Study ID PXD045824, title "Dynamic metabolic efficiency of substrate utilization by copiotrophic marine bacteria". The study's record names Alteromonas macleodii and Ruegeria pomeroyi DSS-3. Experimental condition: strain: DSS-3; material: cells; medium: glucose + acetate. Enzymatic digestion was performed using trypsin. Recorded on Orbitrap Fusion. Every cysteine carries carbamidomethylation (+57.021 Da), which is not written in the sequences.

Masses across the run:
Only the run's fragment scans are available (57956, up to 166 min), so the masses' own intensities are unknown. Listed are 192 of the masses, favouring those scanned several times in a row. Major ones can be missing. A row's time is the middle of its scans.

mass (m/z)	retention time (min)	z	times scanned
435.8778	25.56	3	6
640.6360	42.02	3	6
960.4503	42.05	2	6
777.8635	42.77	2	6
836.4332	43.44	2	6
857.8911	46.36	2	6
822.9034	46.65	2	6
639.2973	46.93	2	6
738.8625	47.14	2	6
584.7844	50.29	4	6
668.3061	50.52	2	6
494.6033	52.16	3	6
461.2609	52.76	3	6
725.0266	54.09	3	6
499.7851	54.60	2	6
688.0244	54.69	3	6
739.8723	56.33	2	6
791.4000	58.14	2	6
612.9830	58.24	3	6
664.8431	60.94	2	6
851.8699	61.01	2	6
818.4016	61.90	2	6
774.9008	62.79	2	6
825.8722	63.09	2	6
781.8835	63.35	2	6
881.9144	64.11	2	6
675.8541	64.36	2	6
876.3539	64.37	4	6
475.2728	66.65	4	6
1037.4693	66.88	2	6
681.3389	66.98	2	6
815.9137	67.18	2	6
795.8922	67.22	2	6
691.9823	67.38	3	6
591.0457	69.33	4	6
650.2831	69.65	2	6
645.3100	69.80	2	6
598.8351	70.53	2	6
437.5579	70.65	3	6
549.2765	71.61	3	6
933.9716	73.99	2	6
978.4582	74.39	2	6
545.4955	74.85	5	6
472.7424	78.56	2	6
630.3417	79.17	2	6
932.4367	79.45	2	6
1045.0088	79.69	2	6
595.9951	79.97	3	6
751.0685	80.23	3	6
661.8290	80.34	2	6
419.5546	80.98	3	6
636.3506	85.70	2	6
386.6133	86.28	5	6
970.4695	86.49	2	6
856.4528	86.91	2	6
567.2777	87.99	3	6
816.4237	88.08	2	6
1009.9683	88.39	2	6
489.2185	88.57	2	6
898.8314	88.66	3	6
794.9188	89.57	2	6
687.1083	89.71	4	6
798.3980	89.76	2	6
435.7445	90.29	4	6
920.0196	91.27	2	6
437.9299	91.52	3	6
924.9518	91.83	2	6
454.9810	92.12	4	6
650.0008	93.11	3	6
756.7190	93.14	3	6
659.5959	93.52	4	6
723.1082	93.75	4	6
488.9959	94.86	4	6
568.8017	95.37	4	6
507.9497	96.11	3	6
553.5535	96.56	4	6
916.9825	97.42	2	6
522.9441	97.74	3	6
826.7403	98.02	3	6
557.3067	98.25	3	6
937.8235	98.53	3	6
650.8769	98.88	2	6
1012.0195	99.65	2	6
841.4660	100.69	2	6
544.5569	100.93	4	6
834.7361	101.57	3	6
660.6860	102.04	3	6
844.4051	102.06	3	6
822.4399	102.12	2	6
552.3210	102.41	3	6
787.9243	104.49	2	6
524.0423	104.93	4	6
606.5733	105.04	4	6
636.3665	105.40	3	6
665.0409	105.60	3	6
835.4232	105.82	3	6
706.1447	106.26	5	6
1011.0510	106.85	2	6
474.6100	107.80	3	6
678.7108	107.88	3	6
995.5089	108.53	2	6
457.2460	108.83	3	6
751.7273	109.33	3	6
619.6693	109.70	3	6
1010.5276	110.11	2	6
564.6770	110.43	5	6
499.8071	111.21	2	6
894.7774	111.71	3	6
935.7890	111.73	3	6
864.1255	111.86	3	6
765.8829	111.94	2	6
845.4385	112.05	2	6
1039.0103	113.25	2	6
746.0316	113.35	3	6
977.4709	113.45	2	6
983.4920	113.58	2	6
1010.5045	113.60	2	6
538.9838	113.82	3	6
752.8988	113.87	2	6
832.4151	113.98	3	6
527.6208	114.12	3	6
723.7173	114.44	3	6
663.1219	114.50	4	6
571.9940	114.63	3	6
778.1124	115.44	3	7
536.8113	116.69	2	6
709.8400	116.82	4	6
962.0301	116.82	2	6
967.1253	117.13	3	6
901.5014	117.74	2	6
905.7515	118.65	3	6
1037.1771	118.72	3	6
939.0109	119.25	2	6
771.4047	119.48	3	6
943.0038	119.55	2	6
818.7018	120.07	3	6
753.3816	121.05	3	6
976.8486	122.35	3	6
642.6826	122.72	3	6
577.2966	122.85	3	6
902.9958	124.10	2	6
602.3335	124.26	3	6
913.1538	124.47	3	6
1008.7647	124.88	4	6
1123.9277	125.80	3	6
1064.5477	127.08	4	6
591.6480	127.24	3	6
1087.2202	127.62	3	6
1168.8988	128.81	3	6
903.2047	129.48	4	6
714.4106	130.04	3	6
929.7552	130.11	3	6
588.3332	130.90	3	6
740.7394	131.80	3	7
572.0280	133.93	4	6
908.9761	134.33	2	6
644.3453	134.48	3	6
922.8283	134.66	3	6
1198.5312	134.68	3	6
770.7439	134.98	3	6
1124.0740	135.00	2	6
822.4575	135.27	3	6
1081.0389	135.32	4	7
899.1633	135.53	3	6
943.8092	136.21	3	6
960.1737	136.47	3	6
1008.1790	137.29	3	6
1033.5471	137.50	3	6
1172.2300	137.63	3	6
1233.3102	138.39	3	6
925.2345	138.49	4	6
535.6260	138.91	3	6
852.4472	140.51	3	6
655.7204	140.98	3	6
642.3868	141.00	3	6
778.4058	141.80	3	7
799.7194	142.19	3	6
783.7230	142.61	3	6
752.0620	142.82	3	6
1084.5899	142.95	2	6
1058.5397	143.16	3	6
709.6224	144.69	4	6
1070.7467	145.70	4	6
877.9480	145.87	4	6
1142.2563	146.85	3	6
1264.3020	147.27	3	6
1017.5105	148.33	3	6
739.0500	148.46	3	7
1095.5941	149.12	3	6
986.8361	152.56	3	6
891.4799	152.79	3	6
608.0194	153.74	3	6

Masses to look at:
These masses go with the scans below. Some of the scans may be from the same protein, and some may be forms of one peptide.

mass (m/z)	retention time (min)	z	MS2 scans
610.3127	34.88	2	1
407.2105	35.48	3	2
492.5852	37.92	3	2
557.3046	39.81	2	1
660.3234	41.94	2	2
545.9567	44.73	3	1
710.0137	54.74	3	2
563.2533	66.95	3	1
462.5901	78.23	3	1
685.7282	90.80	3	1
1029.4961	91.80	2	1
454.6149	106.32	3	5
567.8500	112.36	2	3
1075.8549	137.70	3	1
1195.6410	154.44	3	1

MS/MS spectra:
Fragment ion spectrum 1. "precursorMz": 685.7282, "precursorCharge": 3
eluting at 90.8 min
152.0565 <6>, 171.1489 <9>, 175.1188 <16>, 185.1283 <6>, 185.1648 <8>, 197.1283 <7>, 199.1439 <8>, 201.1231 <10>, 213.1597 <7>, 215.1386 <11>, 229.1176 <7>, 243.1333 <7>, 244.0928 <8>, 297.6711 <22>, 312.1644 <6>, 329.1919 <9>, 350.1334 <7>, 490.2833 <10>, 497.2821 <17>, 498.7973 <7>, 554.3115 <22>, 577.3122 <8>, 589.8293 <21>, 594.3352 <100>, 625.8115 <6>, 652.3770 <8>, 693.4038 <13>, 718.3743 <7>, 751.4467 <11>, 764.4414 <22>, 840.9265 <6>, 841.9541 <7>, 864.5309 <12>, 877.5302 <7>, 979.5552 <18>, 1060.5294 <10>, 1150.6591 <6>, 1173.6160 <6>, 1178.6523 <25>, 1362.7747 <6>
Proposed peptide: VLARPDVLDQAIAVPPAPGR
Certainty: 99%
Alternatives: none in contention
Explained peaks: 594.3352 = y(6), 1178.6523 = b(11), 764.4414 = y(8), 297.6711 = y(6)²⁺, 554.3115 = b(10)²⁺, 589.8293 = b(11)²⁺, 979.5552 = b(9), 497.2821 = y(5), 175.1188 = y(1), 693.4038 = y(7), 864.5309 = b(8), 751.4467 = b(7), 490.2833 = b(9)²⁺, 201.1231 = LD-CO internal, 329.1919 = y(3), 244.0928 = DQ internal, 185.1648 = a(2), 577.3122 = y(6)-NH3, 652.3770 = b(6), 877.5302 = y(9), 197.1283 = VP internal, 229.1176 = LD internal, 213.1597 = b(2), 1362.7747 = b(13), 312.1644 = y(3)-NH3, 1150.6591 = a(11), 185.1283 = LA internal

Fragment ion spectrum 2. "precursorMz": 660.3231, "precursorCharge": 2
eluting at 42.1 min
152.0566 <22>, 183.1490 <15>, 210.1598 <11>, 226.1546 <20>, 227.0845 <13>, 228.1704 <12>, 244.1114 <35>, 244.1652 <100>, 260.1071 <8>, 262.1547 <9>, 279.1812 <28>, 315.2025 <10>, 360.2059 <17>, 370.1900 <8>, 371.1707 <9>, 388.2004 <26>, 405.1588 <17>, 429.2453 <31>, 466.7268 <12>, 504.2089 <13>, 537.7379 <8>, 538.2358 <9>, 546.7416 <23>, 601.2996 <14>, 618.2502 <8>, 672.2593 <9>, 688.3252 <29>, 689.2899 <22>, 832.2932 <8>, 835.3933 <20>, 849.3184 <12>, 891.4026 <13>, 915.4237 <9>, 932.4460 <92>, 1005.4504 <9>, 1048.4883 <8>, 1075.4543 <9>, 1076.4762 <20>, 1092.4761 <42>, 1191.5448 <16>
Proposed peptide: KVCPFSGDNAPK
Certainty: 99%
Alternatives: none in contention
Explained peaks: 244.1652 = y(2), 932.4460 = y(9), 1092.4761 = y(10), 429.2453 = y(4), 688.3252 = y(7), 388.2004 = b(3), 546.7416 = y(10)²⁺, 835.3933 = y(8), 1076.4762 = b(10), 226.1546 = y(2)-H2O, 360.2059 = a(3), 405.1588 = CPF internal, 1191.5448 = y(11), 891.4026 = b(8), 504.2089 = PFSGD internal, 228.1704 = b(2), 466.7268 = y(9)²⁺, 210.1598 = b(2)-H2O, 315.2025 = y(3), 915.4237 = y(9)-NH3, 1005.4504 = b(9), 1075.4543 = y(10)-NH3, 538.2358 = y(10)-H2O²⁺ iso1, 371.1707 = b(3)-NH3, 260.1071 = VC internal, 618.2502 = PFSGDN internal, 537.7379 = y(10)-H2O²⁺, 1048.4883 = a(10), 370.1900 = b(3)-H2O

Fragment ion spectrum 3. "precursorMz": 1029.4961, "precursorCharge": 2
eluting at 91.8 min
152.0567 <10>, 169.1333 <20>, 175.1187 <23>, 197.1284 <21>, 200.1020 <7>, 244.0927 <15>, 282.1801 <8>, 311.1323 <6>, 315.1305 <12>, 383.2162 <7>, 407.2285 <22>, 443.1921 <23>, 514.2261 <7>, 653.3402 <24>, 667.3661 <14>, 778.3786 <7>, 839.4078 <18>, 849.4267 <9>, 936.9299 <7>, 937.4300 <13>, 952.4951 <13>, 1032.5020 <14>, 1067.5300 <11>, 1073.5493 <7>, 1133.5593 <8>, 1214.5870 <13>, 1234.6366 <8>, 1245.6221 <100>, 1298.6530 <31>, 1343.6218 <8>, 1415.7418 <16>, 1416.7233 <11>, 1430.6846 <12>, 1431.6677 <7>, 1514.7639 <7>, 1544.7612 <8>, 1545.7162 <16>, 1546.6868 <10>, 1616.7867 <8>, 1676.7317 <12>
Proposed peptide: DQAQAEGIPEAVAFEQAQR
Certainty: 99%
Alternatives: none in contention
Explained peaks: 1245.6221 = y(11), 443.1921 = b(4), 175.1187 = y(1), 1415.7418 = y(13), 244.0927 = b(2), 315.1305 = b(3), 849.4267 = y(7), 1544.7612 = y(14), 514.2261 = b(5), 778.3786 = y(6)
Likely interfering peptide: IAPVMDSEFDLGDAAAAHAR [z=2] - 282.1801 = b(3), 383.2162 = y(3), 667.3661 = y(7), 839.4078 = y(9), 952.4951 = y(10), 1067.5300 = y(11), 1214.5870 = y(12), 1676.7317 = y(16)

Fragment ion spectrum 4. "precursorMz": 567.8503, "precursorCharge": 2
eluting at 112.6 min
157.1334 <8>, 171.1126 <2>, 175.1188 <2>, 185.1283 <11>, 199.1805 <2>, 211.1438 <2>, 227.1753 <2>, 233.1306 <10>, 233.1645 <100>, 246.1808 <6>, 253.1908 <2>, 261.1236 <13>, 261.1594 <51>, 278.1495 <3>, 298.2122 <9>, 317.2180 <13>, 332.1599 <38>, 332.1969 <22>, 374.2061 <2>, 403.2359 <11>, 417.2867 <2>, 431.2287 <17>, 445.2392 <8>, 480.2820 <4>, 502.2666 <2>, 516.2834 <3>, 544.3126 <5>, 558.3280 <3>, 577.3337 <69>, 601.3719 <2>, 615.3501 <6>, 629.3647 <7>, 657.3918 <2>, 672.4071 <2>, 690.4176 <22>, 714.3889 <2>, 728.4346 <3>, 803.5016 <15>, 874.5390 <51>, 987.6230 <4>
Proposed peptide: FLALLPYAVK
Certainty: 99%
Alternatives: none in contention
Explained peaks: 233.1645 = a(2), 577.3337 = y(5), 261.1594 = b(2), 874.5390 = y(8), 332.1599 = PYA internal, 690.4176 = y(6), 332.1969 = b(3), 431.2287 = PYAV internal, 803.5016 = y(7), 261.1236 = PY internal, 317.2180 = y(3), 185.1283 = LA internal, 298.2122 = LAL internal, 157.1334 = LA-CO internal, 246.1808 = y(2), 987.6230 = y(9), 480.2820 = y(4), 199.1805 = LL-CO internal, 374.2061 = LPY internal, 227.1753 = LL internal, 211.1438 = LP internal, 171.1126 = AV internal

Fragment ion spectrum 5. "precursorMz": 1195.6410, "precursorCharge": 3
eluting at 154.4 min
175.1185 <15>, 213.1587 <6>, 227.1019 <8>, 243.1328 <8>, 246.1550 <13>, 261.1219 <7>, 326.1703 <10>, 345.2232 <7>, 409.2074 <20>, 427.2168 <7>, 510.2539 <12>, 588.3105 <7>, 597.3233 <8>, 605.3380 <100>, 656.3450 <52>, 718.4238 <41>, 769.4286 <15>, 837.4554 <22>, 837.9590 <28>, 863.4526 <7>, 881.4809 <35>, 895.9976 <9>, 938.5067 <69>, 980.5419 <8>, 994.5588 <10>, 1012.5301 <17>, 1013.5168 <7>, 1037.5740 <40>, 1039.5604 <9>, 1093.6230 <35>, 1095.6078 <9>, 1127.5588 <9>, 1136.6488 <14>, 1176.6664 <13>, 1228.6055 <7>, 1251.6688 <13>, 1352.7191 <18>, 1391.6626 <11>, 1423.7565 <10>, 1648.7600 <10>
Proposed peptide: IVGLGPGSEALVTPEVTAVLEEATDVVGYIPYVAR
Certainty: 90%
Alternatives: none in contention
Explained peaks: 605.3380 = y(5), 938.5067 = y(8), 718.4238 = y(6), 1037.5740 = y(9), 1093.6230 = b(12), 1352.7191 = y(12), 175.1185 = y(1), 1136.6488 = y(10), 246.1550 = y(2), 1251.6688 = y(11), 1176.6664 = b(13)-H2O, 326.1703 = PEV internal, 1423.7565 = y(13), 994.5588 = b(11), 227.1019 = PE internal, 243.1328 = LE internal, 597.3233 = PEVTAV internal, 345.2232 = y(3), 261.1219 = PY internal, 863.4526 = b(10)-H2O, 427.2168 = VTPE internal, 588.3105 = y(5)-NH3, 213.1587 = b(2)
Likely interfering peptide: GGQQEVLQAAIDKGDITIVGEAYTDGWLPANAQR [z=3] - 656.3450 = y(6), 769.4286 = y(7), 1012.5301 = y(9), 1127.5588 = y(10), 1228.6055 = y(11), 1391.6626 = y(12), 1648.7600 = y(15)

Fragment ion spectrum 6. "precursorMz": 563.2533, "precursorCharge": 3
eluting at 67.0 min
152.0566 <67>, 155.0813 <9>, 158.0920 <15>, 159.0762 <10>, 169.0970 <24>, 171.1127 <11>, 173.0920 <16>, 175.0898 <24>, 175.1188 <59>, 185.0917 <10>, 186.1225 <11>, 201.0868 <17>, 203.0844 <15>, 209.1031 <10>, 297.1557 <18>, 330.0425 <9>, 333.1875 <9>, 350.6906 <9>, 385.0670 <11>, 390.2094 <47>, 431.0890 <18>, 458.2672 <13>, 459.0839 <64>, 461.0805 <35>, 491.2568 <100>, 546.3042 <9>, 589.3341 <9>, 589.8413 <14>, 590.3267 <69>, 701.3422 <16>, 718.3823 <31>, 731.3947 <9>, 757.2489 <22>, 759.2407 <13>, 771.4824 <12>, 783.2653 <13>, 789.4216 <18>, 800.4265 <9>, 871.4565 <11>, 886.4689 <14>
Proposed peptide: none found

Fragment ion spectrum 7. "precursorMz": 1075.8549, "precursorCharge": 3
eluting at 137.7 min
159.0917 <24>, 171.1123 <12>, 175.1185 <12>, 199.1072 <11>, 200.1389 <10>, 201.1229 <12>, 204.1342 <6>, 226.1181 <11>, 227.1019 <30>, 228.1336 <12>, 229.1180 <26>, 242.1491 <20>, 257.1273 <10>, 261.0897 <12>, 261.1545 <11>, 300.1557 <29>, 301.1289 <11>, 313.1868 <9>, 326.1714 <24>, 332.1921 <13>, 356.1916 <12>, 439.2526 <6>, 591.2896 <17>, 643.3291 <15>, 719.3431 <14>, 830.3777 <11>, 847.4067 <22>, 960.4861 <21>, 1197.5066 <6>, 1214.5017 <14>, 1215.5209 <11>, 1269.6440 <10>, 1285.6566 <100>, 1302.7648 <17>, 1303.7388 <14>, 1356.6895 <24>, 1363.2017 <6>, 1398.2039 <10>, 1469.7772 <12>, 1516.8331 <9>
Proposed peptide: unidentified
Several fragments fit a peptide of similar m/z: AVMETGEFDYAWNLQLAPEVIQQMQAGGK [z=3] - 171.1123 = b(2), 204.1342 = y(2), 261.1545 = y(3), 332.1921 = y(4), 591.2896 = y(6), 847.4067 = y(8), 1214.5017 = b(11), 1285.6566 = y(12), 1356.6895 = y(13), 1469.7772 = y(14)

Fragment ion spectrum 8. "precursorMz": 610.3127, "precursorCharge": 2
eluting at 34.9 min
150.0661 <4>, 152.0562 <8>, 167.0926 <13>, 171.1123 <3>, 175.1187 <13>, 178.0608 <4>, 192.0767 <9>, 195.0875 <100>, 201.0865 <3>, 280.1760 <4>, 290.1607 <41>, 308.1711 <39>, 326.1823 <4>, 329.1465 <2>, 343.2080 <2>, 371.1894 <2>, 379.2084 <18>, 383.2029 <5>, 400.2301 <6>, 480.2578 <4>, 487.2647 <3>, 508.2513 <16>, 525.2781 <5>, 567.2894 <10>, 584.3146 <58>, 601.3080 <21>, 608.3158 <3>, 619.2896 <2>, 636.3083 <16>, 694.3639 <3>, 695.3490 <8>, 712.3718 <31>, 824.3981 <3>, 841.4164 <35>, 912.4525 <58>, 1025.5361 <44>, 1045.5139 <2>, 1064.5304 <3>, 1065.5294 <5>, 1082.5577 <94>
Proposed peptide: HGLAEQPSGPAR
Certainty: 99%
Alternatives: none in contention
Explained peaks: 195.0875 = b(2), 1082.5577 = y(11), 912.4525 = y(9), 584.3146 = y(6), 1025.5361 = y(10), 290.1607 = b(3)-H2O, 308.1711 = b(3), 841.4164 = y(8), 712.3718 = y(7), 601.3080 = parent-H2O²⁺, 379.2084 = b(4), 636.3083 = b(6), 508.2513 = b(5), 167.0926 = a(2), 175.1187 = y(1), 567.2894 = y(6)-NH3, 695.3490 = y(7)-NH3, 400.2301 = y(4), 1065.5294 = y(11)-NH3, 383.2029 = y(4)-NH3, 326.1823 = y(3)-NH3, 280.1760 = a(3), 480.2578 = a(5), 201.0865 = AE internal, 487.2647 = y(5), 694.3639 = y(7)-H2O, 171.1123 = GL internal, 608.3158 = a(6), 1045.5139 = b(11), 329.1465 = AEQ internal, 371.1894 = GLAE internal, 343.2080 = y(3)

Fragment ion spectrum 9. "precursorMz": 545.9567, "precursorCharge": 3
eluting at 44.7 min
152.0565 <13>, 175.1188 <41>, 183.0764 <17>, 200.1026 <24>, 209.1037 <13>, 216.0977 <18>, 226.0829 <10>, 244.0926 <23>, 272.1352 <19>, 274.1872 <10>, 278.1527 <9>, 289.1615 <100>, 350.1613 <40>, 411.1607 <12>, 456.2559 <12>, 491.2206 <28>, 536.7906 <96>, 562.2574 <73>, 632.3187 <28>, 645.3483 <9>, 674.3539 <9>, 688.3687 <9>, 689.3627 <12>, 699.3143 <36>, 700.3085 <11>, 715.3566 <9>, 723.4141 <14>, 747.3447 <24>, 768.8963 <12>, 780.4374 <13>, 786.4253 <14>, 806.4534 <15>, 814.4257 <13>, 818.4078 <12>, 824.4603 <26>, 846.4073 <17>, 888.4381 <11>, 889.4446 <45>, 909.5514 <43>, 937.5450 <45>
Proposed peptide: VAERPGLTLHASDNR
Certainty: 99%
Alternatives: none in contention
Explained peaks: 289.1615 = y(2), 562.2574 = y(5), 937.5450 = b(9), 909.5514 = a(9), 175.1188 = y(1), 350.1613 = y(6)²⁺, 699.3143 = y(6), 491.2206 = y(4), 824.4603 = b(8), 272.1352 = y(2)-NH3, 806.4534 = b(8)-H2O, 723.4141 = b(7), 209.1037 = HA internal, 768.8963 = y(14)²⁺, 411.1607 = HASD internal, 456.2559 = b(4), 674.3539 = b(13)²⁺

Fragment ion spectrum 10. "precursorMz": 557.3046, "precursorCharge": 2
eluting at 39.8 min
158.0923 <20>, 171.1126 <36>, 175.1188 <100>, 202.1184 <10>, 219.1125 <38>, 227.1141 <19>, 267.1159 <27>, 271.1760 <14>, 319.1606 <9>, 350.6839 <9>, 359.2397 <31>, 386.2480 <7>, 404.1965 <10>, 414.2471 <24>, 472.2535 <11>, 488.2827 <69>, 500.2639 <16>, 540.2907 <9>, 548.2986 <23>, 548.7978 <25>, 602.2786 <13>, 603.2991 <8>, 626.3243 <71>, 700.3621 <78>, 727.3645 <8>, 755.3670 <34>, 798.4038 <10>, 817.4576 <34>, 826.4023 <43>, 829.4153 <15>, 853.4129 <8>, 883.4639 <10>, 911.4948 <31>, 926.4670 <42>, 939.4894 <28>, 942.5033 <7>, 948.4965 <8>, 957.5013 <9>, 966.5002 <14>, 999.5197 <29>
Proposed peptide: AVSRPDEALR
Certainty: 99%
Alternatives: none in contention
Explained peaks: 175.1188 = y(1), 700.3621 = y(6), 626.3243 = b(6), 488.2827 = y(4), 826.4023 = b(8), 926.4670 = y(8)-NH3, 171.1126 = b(2), 755.3670 = b(7), 359.2397 = y(3), 911.4948 = a(9), 939.4894 = b(9), 548.7978 = parent-H2O²⁺ iso1, 414.2471 = b(4), 548.2986 = parent-H2O²⁺, 158.0923 = y(1)-NH3, 271.1760 = y(2)-NH3, 472.2535 = y(8)²⁺, 350.6839 = y(6)²⁺, 386.2480 = a(4)

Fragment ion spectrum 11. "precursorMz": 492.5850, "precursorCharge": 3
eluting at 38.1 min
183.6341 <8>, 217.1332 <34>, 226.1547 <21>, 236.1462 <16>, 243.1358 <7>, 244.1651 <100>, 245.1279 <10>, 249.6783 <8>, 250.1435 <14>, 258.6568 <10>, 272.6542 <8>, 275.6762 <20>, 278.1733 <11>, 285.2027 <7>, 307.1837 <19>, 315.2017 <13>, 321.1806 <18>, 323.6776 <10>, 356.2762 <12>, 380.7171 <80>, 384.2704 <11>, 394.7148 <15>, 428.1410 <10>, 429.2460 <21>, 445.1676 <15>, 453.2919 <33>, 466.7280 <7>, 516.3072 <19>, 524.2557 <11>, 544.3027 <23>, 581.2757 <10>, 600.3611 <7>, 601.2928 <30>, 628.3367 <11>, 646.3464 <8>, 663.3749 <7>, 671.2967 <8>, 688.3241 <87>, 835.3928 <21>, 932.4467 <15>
Relative to scan 2, the neutral mass is about 156.10 Da heavier. The peaks in common include that scan's y(2), y(3), y(4), y(7), y(8), y(9) and y(9)²⁺. Moved by the same mass: that scan's b(2) to 384.2704 (b(3) here), b(3) to 544.3027 (b(4) here).
Proposed peptide: RKVCPFSGDNAPK
Certainty: 99%
Alternatives: none in contention
Explained peaks: 244.1651 = y(2), 688.3241 = y(7), 217.1332 = PF-CO internal, 601.2928 = y(6), 544.3027 = b(4), 835.3928 = y(8), 226.1547 = y(2)-H2O, 429.2460 = y(4), 516.3072 = a(4), 321.1806 = b(5)²⁺, 932.4467 = y(9), 394.7148 = b(6)²⁺, 315.2017 = y(3), 356.2762 = a(3), 524.2557 = b(9)²⁺, 384.2704 = b(3), 245.1279 = PF internal, 581.2757 = b(10)²⁺, 272.6542 = b(4)²⁺, 183.6341 = b(3)-H2O²⁺, 671.2967 = y(7)-NH3, 466.7280 = y(9)²⁺, 285.2027 = b(2)

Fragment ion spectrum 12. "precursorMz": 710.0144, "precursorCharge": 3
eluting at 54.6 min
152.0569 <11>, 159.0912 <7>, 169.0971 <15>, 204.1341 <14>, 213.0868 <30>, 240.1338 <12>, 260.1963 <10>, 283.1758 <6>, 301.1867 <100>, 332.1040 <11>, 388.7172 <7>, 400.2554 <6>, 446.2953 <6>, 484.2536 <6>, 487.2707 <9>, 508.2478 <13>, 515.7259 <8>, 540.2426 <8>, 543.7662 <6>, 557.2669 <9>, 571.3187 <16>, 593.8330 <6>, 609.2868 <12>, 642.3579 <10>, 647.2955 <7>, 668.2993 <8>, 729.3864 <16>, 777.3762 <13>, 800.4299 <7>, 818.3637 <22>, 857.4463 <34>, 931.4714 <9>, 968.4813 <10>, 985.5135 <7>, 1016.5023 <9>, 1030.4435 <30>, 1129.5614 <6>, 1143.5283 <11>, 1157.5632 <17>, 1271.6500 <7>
Proposed peptide: MKGAVCGNPDIQGASAGNVPGK
Certainty: 99%
Alternatives: none in contention
Explained peaks: 301.1867 = y(3), 857.4463 = y(10), 1030.4435 = b(10), 213.0868 = PD internal, 818.3637 = b(8), 571.3187 = y(6), 729.3864 = y(8), 204.1341 = y(2), 1143.5283 = b(11), 332.1040 = CGN internal, 642.3579 = y(7), 968.4813 = y(11)-NH3, 487.2707 = b(5), 515.7259 = b(10)²⁺, 647.2955 = b(6), 985.5135 = y(11), 800.4299 = y(9), 283.1758 = y(3)-H2O, 400.2554 = y(4), 484.2536 = y(11)-H2O²⁺

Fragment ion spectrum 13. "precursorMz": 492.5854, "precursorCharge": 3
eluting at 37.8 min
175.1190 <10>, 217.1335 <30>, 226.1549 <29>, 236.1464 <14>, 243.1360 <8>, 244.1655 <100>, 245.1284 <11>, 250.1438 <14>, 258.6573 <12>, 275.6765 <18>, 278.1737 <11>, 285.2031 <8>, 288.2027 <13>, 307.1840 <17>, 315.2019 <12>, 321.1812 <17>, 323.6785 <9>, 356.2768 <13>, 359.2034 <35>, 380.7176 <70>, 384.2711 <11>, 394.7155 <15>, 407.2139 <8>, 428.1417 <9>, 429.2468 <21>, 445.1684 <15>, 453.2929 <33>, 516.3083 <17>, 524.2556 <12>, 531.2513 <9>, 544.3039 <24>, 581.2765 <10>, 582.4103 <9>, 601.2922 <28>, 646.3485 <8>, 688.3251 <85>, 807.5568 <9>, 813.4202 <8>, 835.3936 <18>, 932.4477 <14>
The same precursor as scan 11 and at about the same time. Recurring here: that scan's b(10)²⁺, y(2), y(3), y(4), y(6), y(7), y(8) and y(9).
Proposed peptide: RKVCPFSGDNAPK
Certainty: 99%
Alternatives: none in contention
Explained peaks: 244.1655 = y(2), 688.3251 = y(7), 217.1335 = PF-CO internal, 226.1549 = y(2)-H2O, 601.2922 = y(6), 544.3039 = b(4), 429.2468 = y(4), 835.3936 = y(8), 516.3083 = a(4), 321.1812 = b(5)²⁺, 394.7155 = b(6)²⁺, 932.4477 = y(9), 356.2768 = a(3), 524.2556 = b(9)²⁺, 315.2019 = y(3), 245.1284 = PF internal, 384.2711 = b(3), 581.2765 = b(10)²⁺, 285.2031 = b(2)
Likely interfering peptide: KRVVVPKPGAGKPSAGGSSPAGDPSR [z=5] - 175.1190 = y(1), 359.2034 = y(3), 531.2513 = y(5), 582.4103 = b(5), 807.5568 = b(7)

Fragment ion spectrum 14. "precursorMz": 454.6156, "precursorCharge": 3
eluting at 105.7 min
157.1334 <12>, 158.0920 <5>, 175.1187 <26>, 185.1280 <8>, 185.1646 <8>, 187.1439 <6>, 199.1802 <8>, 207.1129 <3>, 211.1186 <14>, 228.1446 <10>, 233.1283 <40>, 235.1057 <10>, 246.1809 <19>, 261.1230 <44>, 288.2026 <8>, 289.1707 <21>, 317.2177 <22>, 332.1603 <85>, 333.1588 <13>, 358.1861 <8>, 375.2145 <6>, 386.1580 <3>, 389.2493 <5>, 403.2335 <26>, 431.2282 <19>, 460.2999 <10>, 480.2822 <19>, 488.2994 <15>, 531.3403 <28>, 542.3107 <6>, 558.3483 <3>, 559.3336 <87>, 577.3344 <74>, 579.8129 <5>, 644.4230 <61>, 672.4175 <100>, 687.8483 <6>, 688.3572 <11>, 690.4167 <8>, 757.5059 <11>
Relative to scan 4, this peptide measures about 227.14 Da heavier. The peaks in common include scan 4's y(2), y(3), y(4), y(5) and y(6). Moved by the same mass: scan 4's b(2) to 488.2994 (b(4) here), b(3) to 559.3336 (b(5) here).
Proposed peptide: ARFLALLPYAVK
Certainty: 99%
Alternatives: none in contention
Explained peaks: 672.4175 = b(6), 559.3336 = b(5), 332.1603 = PYA internal, 577.3344 = y(5), 644.4230 = a(6), 261.1230 = PY internal, 233.1283 = PY-CO internal, 531.3403 = a(5), 317.2177 = y(3), 289.1707 = y(5)²⁺, 431.2282 = PYAV internal, 246.1809 = y(2), 480.2822 = y(4), 488.2994 = b(4), 211.1186 = b(2)-NH3, 157.1334 = LA-CO internal, 235.1057 = YA internal, 460.2999 = a(4), 228.1446 = b(2), 185.1280 = LA internal, 358.1861 = b(3)-NH3, 690.4167 = y(6), 542.3107 = b(5)-NH3, 375.2145 = b(3), 207.1129 = YA-CO internal

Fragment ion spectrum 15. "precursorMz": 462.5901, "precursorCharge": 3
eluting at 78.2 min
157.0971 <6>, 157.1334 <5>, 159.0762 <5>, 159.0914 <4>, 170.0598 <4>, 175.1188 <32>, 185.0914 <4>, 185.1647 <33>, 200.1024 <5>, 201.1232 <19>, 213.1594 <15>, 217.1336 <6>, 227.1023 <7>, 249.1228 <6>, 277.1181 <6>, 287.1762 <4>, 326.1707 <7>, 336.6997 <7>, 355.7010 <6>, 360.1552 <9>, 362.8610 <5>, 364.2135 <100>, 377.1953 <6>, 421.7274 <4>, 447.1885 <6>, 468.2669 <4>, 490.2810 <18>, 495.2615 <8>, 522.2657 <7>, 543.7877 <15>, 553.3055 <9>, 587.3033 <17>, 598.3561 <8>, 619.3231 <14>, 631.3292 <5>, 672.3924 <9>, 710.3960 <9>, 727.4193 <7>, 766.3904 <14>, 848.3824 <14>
Proposed peptide: VLSPFDPALRDR
Certainty: 99%
Alternatives: none in contention
Explained peaks: 364.2135 = y(6)²⁺, 185.1647 = a(2), 175.1188 = y(1), 201.1232 = LS internal, 587.3033 = y(10)²⁺, 543.7877 = y(9)²⁺, 213.1594 = b(2), 553.3055 = PALRD internal, 710.3960 = y(6)-NH3, 360.1552 = PFD internal, 495.2615 = y(8)²⁺, 727.4193 = y(6), 355.7010 = y(6)-NH3²⁺, 157.0971 = SP-CO internal, 447.1885 = SPFD internal, 362.8610 = y(9)³⁺, 185.0914 = SP internal, 421.7274 = y(7)²⁺

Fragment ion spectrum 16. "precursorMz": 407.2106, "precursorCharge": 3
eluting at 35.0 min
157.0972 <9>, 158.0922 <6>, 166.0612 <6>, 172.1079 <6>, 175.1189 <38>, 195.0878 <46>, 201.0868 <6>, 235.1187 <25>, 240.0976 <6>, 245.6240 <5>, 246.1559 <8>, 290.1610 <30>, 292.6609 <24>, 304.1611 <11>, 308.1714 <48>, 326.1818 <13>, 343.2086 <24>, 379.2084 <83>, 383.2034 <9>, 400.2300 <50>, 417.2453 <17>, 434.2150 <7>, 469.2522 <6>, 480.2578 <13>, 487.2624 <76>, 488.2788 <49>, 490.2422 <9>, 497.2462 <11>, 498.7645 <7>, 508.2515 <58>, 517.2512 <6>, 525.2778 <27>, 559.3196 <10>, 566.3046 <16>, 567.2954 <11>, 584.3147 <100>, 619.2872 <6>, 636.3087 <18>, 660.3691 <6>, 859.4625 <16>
The same neutral mass as scan 8, in a different charge state and at about the same time. The peaks in common include scan 8's b(4), b(5), b(6), y(1), y(3), y(4), y(5) and y(6).
Proposed peptide: HGLAEQPSGPAR
Certainty: 99%
Alternatives: none in contention
Explained peaks: 584.3147 = y(6), 379.2084 = b(4), 487.2624 = y(5), 508.2515 = b(5), 400.2300 = y(4), 308.1714 = b(3), 195.0878 = b(2), 175.1189 = y(1), 290.1610 = b(3)-H2O, 292.6609 = y(6)²⁺, 343.2086 = y(3), 636.3087 = b(6), 566.3046 = y(6)-H2O, 480.2578 = a(5), 326.1818 = y(3)-NH3, 490.2422 = b(5)-H2O, 383.2034 = y(4)-NH3, 246.1559 = y(2), 619.2872 = b(6)-NH3, 158.0922 = y(1)-NH3, 201.0868 = AE internal, 172.1079 = y(3)²⁺, 469.2522 = y(5)-H2O, 245.6240 = b(5)-H2O²⁺
Likely interfering peptide: GAPHAQTAAIER [z=3] - 304.1611 = y(2), 417.2453 = y(3), 434.2150 = b(5), 488.2788 = y(4), 559.3196 = y(5), 660.3691 = y(6), 859.4625 = y(8)

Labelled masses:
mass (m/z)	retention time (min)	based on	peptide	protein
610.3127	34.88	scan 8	HGLAEQPSGPAR	Winged helix-turn-helix domain-containing protein (Q5LM79)
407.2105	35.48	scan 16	HGLAEQPSGPAR	Winged helix-turn-helix domain-containing protein (Q5LM79)
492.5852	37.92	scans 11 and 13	RKVCPFSGDNAPK	rpsR
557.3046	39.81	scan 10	AVSRPDEALR	cobJ
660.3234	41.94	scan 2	KVCPFSGDNAPK	rpsR
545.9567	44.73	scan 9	VAERPGLTLHASDNR	cobJ
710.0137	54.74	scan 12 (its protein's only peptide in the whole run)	MKGAVCGNPDIQGASAGNVPGK	Extensin-like C-terminal domain-containing protein (Q5LNM8) (rests on one peptide)
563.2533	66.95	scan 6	no label	-
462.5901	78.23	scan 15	VLSPFDPALRDR	Winged helix-turn-helix domain-containing protein (Q5LM79)
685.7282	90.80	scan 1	VLARPDVLDQAIAVPPAPGR	Winged helix-turn-helix domain-containing protein (Q5LM79)
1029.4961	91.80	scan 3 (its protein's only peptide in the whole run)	DQAQAEGIPEAVAFEQAQR	Glycerol-3-phosphate acyltransferase (Q5LXF7) (rests on one peptide)
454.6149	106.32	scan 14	ARFLALLPYAVK	rpsR
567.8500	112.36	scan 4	FLALLPYAVK	rpsR
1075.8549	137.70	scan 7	no label	-
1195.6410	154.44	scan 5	IVGLGPGSEALVTPEVTAVLEEATDVVGYIPYVAR	cobJ

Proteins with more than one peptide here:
- Scans 1, 8, 15 and 16: 3 peptides of Winged helix-turn-helix domain-containing protein (SPO3685, Q5LM79). These scans cover residues 19-30, 271-290 and 293-304 of its 404 residues.
- Scans 2, 4, 11, 13 and 14: 4 peptides of Small ribosomal subunit protein bS18 (rpsR, Q5LR49). These scans cover residues 10-22 and 64-75 of its 75 residues.
- Scans 5, 9 and 10: 3 peptides of Precorrin-3B C17-methyltransferase (cobJ, Q5LPI1). These scans cover residues 7-56 and 197-206 of its 250 residues.